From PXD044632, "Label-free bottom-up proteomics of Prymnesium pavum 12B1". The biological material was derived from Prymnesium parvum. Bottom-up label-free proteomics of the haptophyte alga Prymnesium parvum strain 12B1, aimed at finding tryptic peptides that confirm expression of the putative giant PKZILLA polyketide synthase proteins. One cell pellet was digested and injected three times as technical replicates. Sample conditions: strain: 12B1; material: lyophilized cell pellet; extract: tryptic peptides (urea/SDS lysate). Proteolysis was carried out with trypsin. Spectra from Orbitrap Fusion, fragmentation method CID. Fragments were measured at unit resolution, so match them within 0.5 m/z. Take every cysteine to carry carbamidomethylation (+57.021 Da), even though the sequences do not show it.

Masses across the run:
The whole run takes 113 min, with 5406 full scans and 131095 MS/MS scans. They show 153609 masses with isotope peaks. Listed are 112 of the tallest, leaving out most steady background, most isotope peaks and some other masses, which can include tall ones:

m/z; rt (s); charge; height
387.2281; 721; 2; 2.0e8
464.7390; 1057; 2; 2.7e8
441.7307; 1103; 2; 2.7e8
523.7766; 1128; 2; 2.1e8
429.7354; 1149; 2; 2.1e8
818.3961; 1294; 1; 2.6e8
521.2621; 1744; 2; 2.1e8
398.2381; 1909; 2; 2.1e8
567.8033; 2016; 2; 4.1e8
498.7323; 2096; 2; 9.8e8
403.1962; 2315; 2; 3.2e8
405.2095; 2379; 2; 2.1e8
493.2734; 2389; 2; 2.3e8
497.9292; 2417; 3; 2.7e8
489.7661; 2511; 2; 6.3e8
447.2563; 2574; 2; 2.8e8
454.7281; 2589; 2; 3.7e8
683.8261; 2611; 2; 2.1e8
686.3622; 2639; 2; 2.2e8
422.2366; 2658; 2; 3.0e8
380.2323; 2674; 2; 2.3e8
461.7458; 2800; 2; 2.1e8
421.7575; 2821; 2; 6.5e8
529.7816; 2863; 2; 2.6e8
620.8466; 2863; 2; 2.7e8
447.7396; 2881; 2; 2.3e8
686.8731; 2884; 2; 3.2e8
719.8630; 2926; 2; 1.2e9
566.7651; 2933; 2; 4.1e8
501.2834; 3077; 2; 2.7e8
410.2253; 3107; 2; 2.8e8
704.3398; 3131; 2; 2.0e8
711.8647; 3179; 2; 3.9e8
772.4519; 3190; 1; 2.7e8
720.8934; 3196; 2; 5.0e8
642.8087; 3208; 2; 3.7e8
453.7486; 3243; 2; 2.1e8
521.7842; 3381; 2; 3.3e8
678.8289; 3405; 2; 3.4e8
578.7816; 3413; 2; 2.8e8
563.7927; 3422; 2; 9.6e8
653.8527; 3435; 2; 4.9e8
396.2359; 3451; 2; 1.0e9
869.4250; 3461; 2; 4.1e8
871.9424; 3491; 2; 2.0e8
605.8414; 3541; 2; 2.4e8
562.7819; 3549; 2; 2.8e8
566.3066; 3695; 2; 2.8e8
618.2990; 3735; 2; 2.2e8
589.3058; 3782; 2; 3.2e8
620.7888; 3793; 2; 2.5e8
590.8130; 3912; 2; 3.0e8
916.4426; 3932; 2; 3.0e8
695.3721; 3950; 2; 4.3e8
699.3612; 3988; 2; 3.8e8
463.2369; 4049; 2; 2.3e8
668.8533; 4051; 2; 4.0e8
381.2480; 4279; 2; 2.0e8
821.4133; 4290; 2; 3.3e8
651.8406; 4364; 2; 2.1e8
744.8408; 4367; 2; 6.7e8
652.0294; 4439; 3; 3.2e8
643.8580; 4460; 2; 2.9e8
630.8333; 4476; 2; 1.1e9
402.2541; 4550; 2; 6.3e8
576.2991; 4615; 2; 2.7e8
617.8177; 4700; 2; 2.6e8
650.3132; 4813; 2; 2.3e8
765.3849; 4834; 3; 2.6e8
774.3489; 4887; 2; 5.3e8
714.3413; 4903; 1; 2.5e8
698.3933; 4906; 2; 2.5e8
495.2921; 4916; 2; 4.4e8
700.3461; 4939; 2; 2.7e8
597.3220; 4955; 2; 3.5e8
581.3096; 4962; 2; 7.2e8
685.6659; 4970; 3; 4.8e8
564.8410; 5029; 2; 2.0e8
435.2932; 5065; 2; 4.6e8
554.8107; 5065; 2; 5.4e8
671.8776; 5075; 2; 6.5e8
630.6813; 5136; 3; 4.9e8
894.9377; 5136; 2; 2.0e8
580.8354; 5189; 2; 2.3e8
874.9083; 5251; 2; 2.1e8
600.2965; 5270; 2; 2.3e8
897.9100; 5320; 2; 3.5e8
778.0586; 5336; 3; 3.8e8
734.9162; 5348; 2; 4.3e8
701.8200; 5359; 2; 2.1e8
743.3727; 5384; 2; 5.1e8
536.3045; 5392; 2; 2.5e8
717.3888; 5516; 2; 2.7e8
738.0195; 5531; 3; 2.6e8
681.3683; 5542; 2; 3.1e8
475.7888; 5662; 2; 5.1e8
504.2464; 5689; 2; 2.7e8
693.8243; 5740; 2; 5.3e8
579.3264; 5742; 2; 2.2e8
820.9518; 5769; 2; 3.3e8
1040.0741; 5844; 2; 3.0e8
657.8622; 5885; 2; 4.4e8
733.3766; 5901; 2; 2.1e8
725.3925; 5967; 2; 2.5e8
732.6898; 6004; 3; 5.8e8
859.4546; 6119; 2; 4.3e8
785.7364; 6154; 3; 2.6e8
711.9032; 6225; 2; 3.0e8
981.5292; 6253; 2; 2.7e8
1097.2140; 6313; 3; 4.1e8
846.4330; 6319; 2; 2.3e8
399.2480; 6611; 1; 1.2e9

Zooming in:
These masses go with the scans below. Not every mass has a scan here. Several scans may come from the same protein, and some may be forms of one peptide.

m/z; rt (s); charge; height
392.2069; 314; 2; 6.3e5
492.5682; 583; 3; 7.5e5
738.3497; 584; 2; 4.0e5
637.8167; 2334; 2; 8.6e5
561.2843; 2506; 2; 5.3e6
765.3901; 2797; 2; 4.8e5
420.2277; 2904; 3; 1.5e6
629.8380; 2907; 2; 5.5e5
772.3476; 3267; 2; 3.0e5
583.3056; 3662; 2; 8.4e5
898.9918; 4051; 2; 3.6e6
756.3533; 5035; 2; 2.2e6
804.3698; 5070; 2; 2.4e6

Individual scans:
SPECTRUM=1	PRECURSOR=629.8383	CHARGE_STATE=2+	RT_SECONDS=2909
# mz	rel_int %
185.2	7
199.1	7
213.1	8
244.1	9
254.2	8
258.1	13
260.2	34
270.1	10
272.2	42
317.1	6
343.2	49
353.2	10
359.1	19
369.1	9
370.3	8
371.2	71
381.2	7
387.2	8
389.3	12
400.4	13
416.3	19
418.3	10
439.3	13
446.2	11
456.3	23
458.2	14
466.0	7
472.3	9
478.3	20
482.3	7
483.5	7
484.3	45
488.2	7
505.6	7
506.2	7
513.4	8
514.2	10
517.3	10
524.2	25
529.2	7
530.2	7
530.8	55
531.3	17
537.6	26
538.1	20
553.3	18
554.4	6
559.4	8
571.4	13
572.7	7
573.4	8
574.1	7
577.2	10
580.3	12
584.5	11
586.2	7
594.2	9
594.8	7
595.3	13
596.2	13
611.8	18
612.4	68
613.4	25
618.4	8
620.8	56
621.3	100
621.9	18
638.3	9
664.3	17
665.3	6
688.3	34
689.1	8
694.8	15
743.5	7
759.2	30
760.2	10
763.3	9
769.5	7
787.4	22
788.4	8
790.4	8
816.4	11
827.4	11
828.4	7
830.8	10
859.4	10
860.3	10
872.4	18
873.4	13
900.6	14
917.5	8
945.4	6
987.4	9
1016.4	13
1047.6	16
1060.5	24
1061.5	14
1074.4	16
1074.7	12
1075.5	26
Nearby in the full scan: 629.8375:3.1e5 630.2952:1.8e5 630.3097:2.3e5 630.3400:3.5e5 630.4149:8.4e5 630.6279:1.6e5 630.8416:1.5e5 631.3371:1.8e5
Best match: VVCICNLKPR (very high)
Assignments: 272.2 [y2], 400.4 [y3], 513.4 [y4], 787.4 [y6], 900.6 [y7], 1060.5 [y8], 530.8 [y8++], 199.1 [b2], 359.1 [b3], 472.3 [b4], 859.4 [b7], 987.4 [b8], 254.2 [y2-H2O], 769.5 [y6-H2O], 620.8 [prec-H2O++], 788.4 [y6 isotope], 1061.5 [y8 isotope]

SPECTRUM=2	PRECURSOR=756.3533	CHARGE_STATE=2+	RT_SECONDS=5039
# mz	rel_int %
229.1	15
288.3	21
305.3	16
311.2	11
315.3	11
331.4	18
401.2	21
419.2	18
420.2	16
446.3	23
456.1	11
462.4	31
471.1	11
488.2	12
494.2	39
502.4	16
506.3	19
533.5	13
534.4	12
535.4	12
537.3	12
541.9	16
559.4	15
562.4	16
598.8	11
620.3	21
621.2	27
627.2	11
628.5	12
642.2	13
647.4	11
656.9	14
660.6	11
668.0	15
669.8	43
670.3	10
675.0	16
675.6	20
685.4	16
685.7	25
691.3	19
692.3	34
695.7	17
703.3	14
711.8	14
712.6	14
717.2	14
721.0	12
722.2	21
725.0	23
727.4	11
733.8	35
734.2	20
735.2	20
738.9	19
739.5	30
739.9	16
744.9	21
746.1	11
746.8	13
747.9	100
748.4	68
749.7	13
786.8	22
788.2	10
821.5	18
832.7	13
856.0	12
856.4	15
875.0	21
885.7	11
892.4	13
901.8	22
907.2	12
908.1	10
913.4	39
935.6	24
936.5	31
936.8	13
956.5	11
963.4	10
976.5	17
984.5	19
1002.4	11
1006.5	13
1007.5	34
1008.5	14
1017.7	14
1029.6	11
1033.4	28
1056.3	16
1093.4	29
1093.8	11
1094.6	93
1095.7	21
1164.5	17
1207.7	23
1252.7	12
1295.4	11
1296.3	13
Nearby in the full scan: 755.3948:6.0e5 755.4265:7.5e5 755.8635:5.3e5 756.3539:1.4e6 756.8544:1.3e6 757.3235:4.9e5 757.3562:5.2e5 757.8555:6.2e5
Best match: SSMLSADEASAMLAK (very high)
Assignments: 331.4 [y3], 462.4 [y4], 533.5 [y5], 620.3 [y6], 691.3 [y7], 935.6 [y9], 1006.5 [y10], 1093.4 [y11], 669.8 [y13++], 419.2 [b4], 506.3 [b5], 692.3 [b7], 821.5 [b8], 892.4 [b9], 288.3 [b3-H2O], 401.2 [b4-H2O], 488.2 [b5-H2O], 559.4 [b6-H2O]

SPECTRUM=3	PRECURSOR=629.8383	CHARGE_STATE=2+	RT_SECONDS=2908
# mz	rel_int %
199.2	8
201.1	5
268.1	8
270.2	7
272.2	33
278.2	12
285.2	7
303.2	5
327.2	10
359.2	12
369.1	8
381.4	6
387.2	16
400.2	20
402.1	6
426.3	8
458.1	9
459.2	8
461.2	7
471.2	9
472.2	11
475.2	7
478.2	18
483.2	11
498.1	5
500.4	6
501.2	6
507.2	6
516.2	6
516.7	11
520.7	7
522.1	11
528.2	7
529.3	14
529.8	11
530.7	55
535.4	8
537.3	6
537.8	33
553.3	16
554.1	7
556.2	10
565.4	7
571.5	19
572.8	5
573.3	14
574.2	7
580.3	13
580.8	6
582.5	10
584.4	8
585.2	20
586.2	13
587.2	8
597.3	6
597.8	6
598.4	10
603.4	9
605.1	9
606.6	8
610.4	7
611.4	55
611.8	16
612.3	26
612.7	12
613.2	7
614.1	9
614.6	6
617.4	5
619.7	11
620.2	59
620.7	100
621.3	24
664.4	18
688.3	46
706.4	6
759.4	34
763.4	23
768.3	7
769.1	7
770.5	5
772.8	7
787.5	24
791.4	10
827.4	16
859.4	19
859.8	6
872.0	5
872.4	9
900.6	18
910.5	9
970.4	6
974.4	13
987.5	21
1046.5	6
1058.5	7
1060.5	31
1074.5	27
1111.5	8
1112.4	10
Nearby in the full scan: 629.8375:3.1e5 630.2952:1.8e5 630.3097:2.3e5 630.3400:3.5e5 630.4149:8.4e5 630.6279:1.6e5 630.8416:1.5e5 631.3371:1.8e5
The same precursor as scan 1 and at about the same time. Shared peaks include scan 1's b7, b8, y2, y3, y6, y7, y8 and y8++.
Best match: VVCICNLKPR (very high)
Assignments: 272.2 [y2], 400.2 [y3], 787.5 [y6], 900.6 [y7], 1060.5 [y8], 530.7 [y8++], 580.3 [y9++], 199.2 [b2], 359.2 [b3], 472.2 [b4], 859.4 [b7], 987.5 [b8], 610.4 [y5-NH3], 970.4 [b8-NH3], 620.7 [prec-H2O++]

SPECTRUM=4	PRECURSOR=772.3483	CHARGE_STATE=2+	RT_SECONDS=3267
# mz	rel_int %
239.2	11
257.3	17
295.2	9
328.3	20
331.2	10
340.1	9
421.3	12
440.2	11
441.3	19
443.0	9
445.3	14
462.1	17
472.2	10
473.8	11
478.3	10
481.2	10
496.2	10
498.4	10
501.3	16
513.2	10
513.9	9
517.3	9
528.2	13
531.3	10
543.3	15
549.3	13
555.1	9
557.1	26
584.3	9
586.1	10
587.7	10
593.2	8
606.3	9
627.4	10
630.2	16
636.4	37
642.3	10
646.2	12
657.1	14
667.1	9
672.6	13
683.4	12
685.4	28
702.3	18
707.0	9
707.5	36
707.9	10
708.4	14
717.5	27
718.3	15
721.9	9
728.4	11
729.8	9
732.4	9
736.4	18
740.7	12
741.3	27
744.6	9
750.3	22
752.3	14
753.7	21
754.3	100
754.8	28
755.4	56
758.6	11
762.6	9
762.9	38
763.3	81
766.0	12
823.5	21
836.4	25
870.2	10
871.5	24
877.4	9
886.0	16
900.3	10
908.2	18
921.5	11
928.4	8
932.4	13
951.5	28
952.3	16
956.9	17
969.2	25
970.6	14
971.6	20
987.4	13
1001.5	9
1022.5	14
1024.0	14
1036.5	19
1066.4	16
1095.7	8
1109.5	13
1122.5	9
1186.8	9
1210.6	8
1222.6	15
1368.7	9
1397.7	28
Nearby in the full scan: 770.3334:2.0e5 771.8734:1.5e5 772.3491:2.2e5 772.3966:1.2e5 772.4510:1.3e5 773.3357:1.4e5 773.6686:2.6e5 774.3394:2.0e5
Best match: SSM(ox)LSADEASAM(ox)LAK (very high)
Assignments: 331.2 [y3], 478.3 [y4], 549.3 [y5], 636.4 [y6], 707.5 [y7], 836.4 [y8], 951.5 [y9], 1022.5 [y10], 1109.5 [y11], 1222.6 [y12], 685.4 [y13++], 593.2 [b6], 1066.4 [b11], 1397.7 [b14], 763.3 [prec-H2O++]

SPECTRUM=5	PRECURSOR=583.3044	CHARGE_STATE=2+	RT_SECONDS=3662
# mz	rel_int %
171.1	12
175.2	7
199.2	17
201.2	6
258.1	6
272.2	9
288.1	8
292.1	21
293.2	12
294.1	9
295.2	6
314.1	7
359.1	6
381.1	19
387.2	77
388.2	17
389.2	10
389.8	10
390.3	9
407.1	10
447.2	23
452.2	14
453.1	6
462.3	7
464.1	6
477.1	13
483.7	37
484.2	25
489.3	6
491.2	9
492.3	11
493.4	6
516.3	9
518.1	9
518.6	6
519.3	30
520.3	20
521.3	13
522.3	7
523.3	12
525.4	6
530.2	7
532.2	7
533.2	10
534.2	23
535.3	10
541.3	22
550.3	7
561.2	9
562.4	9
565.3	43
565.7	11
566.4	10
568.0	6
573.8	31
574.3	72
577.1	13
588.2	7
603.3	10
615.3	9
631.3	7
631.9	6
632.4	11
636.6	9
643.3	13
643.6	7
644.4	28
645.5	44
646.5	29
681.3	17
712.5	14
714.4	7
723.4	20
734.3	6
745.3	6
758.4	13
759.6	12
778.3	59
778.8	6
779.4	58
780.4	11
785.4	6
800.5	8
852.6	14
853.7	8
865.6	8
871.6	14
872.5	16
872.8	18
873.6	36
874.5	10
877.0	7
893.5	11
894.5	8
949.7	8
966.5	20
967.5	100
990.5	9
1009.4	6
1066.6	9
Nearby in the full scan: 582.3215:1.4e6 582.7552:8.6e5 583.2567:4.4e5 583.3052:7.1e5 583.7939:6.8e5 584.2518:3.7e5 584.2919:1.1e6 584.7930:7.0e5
Best match: VVDESLAAYAK (very high)
Assignments: 381.1 [y3], 452.2 [y4], 523.3 [y5], 723.4 [y7], 852.6 [y8], 967.5 [y9], 484.2 [y9++], 1066.6 [y10], 199.2 [b2], 314.1 [b3], 530.2 [b5], 643.3 [b6], 714.4 [b7], 785.4 [b8], 201.2 [y2-NH3], 171.1 [a2], 574.3 [prec-H2O++], 453.1 [y4 isotope], 853.7 [y8 isotope]

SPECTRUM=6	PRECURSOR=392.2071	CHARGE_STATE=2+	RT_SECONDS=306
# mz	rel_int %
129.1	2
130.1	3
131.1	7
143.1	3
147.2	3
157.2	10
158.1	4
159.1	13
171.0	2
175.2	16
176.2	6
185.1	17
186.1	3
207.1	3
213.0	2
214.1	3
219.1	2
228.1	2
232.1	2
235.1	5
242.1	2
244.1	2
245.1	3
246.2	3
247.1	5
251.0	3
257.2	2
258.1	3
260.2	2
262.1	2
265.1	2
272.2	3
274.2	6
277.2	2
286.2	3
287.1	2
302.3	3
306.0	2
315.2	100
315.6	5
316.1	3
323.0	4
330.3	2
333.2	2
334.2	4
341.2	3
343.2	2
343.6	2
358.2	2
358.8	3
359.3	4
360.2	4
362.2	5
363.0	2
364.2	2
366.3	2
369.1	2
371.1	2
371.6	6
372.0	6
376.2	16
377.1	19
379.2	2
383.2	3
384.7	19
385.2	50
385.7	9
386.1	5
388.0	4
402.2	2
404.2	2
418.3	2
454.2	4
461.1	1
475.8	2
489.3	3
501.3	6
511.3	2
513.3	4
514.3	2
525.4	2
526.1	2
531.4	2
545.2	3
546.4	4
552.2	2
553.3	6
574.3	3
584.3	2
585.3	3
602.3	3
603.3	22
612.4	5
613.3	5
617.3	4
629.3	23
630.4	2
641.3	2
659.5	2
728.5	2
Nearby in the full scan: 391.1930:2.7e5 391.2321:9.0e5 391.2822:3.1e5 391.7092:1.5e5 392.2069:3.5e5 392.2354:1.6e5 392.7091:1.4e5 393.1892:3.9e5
Best match: no reliable match

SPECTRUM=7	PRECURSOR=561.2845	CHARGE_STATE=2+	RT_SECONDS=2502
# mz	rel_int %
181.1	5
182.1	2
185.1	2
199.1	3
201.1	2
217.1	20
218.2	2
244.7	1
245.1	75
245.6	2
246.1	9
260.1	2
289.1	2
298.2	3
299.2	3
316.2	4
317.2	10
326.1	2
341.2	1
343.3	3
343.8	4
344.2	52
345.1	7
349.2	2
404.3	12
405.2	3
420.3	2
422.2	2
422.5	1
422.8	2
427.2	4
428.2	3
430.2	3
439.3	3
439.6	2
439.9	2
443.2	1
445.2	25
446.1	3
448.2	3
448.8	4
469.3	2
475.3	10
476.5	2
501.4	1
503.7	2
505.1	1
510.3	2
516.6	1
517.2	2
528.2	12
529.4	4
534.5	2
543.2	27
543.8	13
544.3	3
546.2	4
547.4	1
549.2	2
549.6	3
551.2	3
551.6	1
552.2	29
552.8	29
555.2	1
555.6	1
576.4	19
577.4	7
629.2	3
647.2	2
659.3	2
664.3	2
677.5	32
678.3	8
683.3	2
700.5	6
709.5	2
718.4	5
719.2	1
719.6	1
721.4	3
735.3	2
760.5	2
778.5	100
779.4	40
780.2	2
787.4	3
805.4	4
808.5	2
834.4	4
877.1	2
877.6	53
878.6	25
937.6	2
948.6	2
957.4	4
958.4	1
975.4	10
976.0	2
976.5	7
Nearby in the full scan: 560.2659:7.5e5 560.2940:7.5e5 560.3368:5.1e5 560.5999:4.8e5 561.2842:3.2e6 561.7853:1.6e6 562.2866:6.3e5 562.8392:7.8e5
Best match: DEVTTTASGLK (very high)
Assignments: 317.2 [y3], 404.3 [y4], 475.3 [y5], 576.4 [y6], 677.5 [y7], 778.5 [y8], 877.6 [y9], 439.3 [y9++], 245.1 [b2], 344.2 [b3], 445.2 [b4], 546.2 [b5], 718.4 [b7], 805.4 [b8], 975.4 [b10], 427.2 [b4-H2O], 528.2 [b5-H2O], 629.2 [b6-H2O], 787.4 [b8-H2O], 957.4 [b10-H2O], 217.1 [a2], 316.2 [a3], 834.4 [a9], 552.2 [prec-H2O++], 405.2 [y4 isotope], 446.1 [b4 isotope], 476.5 [y5 isotope], 529.4 [b5-H2O isotope], 547.4 [b5 isotope], 577.4 [y6 isotope], 678.3 [y7 isotope], 779.4 [y8 isotope], 878.6 [y9 isotope], 958.4 [b10-H2O isotope]

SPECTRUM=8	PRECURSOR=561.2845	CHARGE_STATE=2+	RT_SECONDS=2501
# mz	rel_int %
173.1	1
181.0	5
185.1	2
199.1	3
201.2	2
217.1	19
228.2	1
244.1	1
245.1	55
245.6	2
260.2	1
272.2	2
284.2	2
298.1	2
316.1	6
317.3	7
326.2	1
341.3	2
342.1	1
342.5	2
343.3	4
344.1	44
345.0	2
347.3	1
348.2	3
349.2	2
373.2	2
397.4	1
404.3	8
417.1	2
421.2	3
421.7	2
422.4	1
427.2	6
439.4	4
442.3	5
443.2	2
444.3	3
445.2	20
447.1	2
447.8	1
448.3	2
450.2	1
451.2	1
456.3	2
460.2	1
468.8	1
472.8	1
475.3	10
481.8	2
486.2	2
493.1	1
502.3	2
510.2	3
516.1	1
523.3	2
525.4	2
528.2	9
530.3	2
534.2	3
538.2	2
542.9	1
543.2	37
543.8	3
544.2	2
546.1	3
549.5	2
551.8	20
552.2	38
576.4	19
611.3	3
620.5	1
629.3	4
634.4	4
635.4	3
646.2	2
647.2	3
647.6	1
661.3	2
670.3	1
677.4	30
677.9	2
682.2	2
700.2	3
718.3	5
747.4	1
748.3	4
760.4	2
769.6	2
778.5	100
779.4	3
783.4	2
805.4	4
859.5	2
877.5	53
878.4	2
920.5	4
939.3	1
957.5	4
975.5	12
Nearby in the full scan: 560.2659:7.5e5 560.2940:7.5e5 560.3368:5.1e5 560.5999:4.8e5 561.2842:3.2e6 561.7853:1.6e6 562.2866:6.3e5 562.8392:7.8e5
Same precursor as scan 7 and at about the same time. The peaks in common include scan 7's y3, y4, y5, y6, y7, y8, y9 and y9++.
Best match: DEVTTTASGLK (very high)
Assignments: 317.3 [y3], 404.3 [y4], 475.3 [y5], 576.4 [y6], 677.4 [y7], 778.5 [y8], 877.5 [y9], 439.4 [y9++], 245.1 [b2], 344.1 [b3], 445.2 [b4], 647.2 [b6], 718.3 [b7], 805.4 [b8], 975.5 [b10], 760.4 [y8-H2O], 859.5 [y9-H2O], 427.2 [b4-H2O], 528.2 [b5-H2O], 629.3 [b6-H2O], 700.2 [b7-H2O], 957.5 [b10-H2O], 217.1 [a2], 316.1 [a3], 552.2 [prec-H2O++], 779.4 [y8 isotope], 878.4 [y9 isotope]

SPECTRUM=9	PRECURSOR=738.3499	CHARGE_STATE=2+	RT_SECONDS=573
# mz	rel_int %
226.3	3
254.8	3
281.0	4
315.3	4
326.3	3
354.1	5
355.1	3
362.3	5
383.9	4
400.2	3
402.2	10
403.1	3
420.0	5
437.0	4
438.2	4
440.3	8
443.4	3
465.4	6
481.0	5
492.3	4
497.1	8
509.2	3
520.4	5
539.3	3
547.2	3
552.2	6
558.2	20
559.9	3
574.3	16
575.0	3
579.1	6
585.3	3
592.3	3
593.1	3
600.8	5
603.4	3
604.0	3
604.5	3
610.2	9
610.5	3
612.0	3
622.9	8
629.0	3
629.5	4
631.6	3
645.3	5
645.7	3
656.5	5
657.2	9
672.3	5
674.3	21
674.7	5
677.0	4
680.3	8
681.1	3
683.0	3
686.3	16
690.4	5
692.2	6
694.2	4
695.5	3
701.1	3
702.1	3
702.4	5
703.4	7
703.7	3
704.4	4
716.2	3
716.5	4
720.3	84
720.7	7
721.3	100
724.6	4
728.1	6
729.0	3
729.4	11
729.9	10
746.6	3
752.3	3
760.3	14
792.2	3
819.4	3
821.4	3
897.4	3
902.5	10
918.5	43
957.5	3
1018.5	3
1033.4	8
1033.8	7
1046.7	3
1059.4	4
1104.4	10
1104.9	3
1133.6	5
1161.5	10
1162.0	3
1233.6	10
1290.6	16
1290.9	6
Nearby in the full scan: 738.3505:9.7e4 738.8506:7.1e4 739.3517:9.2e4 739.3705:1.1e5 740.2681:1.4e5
Best match: GKGEADSAGETASPAK (very high)
Assignments: 315.3 [y3], 402.2 [y4], 574.3 [y6], 703.4 [y7], 760.3 [y8], 918.5 [y10], 1033.4 [y11], 1104.4 [y12], 1233.6 [y13], 1290.6 [y14], 443.4 [b5], 558.2 [b6], 645.3 [b7], 716.2 [b8], 902.5 [b10], 1161.5 [b13], 686.3 [y7-NH3], 354.1 [b4-H2O], 729.4 [prec-H2O++], 403.1 [y4 isotope]

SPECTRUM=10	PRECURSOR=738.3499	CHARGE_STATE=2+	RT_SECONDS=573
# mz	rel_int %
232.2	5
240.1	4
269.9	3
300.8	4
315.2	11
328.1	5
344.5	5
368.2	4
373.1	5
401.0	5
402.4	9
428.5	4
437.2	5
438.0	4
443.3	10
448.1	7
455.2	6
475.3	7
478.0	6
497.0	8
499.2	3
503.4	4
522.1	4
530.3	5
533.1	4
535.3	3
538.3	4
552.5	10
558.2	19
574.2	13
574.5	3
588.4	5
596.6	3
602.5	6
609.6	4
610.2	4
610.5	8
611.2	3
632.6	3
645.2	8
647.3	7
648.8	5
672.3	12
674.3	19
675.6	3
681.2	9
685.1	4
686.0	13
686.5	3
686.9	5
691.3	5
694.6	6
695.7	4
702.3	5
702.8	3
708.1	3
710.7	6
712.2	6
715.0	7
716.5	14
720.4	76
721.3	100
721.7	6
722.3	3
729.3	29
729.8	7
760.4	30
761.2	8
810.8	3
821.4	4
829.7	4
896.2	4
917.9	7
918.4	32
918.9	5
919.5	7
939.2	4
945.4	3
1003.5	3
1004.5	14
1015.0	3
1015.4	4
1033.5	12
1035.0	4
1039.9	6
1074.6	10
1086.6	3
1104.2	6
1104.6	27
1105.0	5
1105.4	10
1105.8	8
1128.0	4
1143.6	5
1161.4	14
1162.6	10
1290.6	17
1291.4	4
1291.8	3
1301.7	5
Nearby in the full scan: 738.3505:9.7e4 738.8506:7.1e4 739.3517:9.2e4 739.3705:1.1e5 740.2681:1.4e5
The same precursor as scan 9 and at about the same time. Shared peaks include scan 9's y3, y4, y6, y8, y10, y11, y12 and y14.
Best match: GKGEADSAGETASPAK (very high)
Assignments: 315.2 [y3], 402.4 [y4], 574.2 [y6], 760.4 [y8], 918.4 [y10], 1033.5 [y11], 1104.6 [y12], 1290.6 [y14], 443.3 [b5], 558.2 [b6], 645.2 [b7], 716.5 [b8], 1003.5 [b11], 1074.6 [b12], 1161.4 [b13], 455.2 [y5-H2O], 1143.6 [b13-H2O], 530.3 [a6], 729.3 [prec-H2O++], 1291.4 [y14 isotope]

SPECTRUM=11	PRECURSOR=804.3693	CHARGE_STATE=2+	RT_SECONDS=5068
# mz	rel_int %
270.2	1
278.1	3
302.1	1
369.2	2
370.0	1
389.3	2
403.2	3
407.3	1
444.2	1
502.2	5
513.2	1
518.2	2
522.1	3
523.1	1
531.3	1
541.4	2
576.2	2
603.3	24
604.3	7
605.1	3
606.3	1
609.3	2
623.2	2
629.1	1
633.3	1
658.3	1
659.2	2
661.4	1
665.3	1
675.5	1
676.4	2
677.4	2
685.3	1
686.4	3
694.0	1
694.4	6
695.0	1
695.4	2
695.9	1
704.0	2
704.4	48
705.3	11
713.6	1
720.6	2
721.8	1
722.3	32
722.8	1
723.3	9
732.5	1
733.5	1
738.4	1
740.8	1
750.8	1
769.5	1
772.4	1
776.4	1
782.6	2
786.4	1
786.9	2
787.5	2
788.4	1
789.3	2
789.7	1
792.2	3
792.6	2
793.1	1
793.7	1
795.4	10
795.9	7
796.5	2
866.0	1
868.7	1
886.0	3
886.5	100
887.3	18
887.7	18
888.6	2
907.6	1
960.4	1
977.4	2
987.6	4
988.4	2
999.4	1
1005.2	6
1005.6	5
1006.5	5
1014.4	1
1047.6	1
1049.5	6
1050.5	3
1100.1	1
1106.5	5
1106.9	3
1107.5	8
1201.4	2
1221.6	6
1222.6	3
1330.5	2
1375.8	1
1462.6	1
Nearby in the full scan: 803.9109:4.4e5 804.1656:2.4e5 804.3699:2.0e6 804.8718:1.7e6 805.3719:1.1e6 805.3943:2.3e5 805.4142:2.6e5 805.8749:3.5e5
Best match: VTWDGYPGEPVEMK (very high)
Assignments: 278.1 [y2], 603.3 [y5], 789.3 [y7], 886.5 [y8], 1049.5 [y9], 1106.5 [y10], 1221.6 [y11], 502.2 [b4], 722.3 [b6], 1005.6 [b9], 1330.5 [b12], 987.6 [b9-H2O], 694.4 [a6], 977.4 [a9], 704.4 [y12++ or b6-H2O], 795.4 [prec-H2O++], 604.3 [y5 isotope], 887.3 [y8 isotope], 988.4 [b9-H2O isotope], 1050.5 [y9 isotope], 1222.6 [y11 isotope]

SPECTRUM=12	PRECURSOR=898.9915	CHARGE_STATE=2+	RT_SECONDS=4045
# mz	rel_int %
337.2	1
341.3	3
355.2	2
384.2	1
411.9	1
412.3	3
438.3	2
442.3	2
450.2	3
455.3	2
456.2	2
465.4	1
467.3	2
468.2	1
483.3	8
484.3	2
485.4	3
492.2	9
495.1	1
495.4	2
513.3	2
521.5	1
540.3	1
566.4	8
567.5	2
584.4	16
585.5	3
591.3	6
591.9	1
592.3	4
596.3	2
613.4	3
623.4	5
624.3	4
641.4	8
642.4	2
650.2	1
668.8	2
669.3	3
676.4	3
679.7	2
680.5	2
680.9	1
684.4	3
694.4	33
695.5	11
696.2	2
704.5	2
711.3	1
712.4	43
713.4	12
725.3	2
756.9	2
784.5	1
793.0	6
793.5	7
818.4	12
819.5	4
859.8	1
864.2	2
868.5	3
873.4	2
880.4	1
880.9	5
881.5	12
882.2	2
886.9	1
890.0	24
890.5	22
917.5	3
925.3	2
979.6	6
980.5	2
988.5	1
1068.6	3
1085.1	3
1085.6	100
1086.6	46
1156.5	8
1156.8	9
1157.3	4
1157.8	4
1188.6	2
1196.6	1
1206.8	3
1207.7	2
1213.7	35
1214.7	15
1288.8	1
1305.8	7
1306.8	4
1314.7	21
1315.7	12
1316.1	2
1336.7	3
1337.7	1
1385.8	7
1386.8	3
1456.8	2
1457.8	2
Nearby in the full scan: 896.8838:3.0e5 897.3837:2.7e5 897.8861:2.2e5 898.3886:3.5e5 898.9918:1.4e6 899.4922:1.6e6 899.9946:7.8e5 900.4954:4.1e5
Best match: LVQAATGAPAVNIVSNSGK (very high)
Assignments: 492.2 [y5], 591.3 [y6], 818.4 [y8], 917.5 [y9], 1085.6 [y11], 1156.8 [y12], 1213.7 [y13], 1314.7 [y14], 1385.8 [y15], 1456.8 [y16], 793.0 [y17++], 341.3 [b3], 412.3 [b4], 483.3 [b5], 584.4 [b6], 641.4 [b7], 712.4 [b8], 979.6 [b11], 1206.8 [b13], 1305.8 [b14], 1068.6 [y11-NH3], 566.4 [b6-H2O], 623.4 [b7-H2O], 694.4 [b8-H2O], 613.4 [a7], 890.0 [prec-H2O++], 484.3 [b5 isotope], 567.5 [b6-H2O isotope], 585.5 [b6 isotope], 642.4 [b7 isotope], 713.4 [b8 isotope], 819.5 [y8 isotope], 980.5 [b11 isotope], 1086.6 [y11 isotope], 1207.7 [b13 isotope], 1214.7 [y13 isotope], 1306.8 [b14 isotope], 1315.7 [y14 isotope], 1386.8 [y15 isotope], 1457.8 [y16 isotope]

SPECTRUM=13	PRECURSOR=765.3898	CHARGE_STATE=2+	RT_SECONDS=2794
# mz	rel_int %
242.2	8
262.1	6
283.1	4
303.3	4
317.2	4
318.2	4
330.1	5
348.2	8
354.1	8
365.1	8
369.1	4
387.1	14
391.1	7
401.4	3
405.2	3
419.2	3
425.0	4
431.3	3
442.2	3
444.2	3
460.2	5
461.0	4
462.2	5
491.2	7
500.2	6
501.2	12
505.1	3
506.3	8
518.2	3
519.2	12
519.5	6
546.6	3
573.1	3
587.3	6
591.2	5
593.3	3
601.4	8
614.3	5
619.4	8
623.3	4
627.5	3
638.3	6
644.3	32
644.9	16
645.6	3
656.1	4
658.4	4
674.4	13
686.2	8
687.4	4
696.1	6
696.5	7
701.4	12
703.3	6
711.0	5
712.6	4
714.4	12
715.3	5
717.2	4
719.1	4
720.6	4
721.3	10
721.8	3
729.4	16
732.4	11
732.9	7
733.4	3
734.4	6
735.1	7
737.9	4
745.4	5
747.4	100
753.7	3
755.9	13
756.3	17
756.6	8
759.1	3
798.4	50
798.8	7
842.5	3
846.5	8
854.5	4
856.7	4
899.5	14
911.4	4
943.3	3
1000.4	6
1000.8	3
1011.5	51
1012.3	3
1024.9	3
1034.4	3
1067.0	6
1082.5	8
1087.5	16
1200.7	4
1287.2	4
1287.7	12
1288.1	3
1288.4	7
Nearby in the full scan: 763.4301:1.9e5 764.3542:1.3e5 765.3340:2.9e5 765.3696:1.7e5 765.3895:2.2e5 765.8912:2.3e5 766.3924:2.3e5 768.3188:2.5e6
Best match: ISELSTTPNPTAGGGK (high)
Assignments: 318.2 [y4], 587.3 [y7], 701.4 [y8], 798.4 [y9], 899.5 [y10], 1000.4 [y11], 501.2 [y11++], 1087.5 [y12], 1200.7 [y13], 330.1 [b3], 732.4 [b7], 714.4 [b7-H2O], 756.3 [prec-H2O++], 715.3 [b7-H2O isotope]

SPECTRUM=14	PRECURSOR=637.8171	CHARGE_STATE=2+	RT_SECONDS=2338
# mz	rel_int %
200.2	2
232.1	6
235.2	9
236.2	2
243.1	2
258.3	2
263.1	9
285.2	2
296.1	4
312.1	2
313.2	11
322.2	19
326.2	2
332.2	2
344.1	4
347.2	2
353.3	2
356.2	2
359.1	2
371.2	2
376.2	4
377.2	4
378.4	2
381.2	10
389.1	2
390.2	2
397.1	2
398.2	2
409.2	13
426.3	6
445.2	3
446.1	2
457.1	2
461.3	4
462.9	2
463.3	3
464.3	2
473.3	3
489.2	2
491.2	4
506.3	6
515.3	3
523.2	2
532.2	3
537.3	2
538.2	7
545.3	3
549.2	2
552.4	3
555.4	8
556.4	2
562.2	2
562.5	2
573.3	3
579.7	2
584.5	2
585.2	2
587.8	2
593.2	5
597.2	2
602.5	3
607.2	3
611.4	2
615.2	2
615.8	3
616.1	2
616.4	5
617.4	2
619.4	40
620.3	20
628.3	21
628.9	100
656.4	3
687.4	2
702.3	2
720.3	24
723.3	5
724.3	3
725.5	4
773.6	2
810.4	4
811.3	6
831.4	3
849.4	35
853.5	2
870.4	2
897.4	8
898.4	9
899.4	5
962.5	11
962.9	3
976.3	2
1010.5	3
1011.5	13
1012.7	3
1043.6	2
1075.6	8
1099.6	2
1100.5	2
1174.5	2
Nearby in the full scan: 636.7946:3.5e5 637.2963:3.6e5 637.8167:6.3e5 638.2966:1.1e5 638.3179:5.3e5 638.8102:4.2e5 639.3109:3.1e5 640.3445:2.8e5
Best match: QALIETGTNDGR (very high)
Assignments: 232.1 [y2], 347.2 [y3], 461.3 [y4], 619.4 [y6], 720.3 [y7], 849.4 [y8], 962.5 [y9], 1075.6 [y10], 200.2 [b2], 313.2 [b3], 426.3 [b4], 555.4 [b5], 656.4 [b6], 1043.6 [b10], 545.3 [y5-NH3], 831.4 [y8-H2O], 296.1 [b3-NH3], 409.2 [b4-NH3], 628.3 [a6], 628.9 [prec-H2O++], 556.4 [b5 isotope], 620.3 [y6 isotope]

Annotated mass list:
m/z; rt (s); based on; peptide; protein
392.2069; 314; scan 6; no label; -
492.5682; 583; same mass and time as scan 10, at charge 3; GKGEADSAGETASPAK; tRNA-binding domain-containing protein (A0AB34IMX3)
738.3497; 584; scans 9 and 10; GKGEADSAGETASPAK; tRNA-binding domain-containing protein (A0AB34IMX3)
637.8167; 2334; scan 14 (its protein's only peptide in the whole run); QALIETGTNDGR; Uncharacterized protein (A0AB34IWZ7) (rests on one peptide)
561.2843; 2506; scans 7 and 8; DEVTTTASGLK; peptidylprolyl isomerase (A0AB34IKX6)
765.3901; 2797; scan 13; ISELSTTPNPTAGGGK; Uncharacterized protein (A0AB34J030)
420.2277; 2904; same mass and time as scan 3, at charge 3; VVCICNLKPR; tRNA-binding domain-containing protein (A0AB34IMX3)
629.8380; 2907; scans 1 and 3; VVCICNLKPR; tRNA-binding domain-containing protein (A0AB34IMX3)
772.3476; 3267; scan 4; SSM(ox)LSADEASAM(ox)LAK; tRNA-binding domain-containing protein (A0AB34IMX3)
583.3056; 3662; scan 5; VVDESLAAYAK; EF-hand domain-containing protein (A0AB34JDW9)
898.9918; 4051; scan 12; LVQAATGAPAVNIVSNSGK; tRNA-binding domain-containing protein (A0AB34IMX3)
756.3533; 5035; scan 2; SSMLSADEASAMLAK; tRNA-binding domain-containing protein (A0AB34IMX3)
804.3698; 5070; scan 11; VTWDGYPGEPVEMK; tRNA-binding domain-containing protein (A0AB34IMX3)

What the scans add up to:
- Scans 1, 2, 3, 4, 9, 10, 11 and 12: 5 peptides of tRNA-binding domain-containing protein (AB1Y20_011333, A0AB34IMX3). These scans cover residues 74-92, 122-136, 227-242, 328-337 and 372-385 of its 433 residues.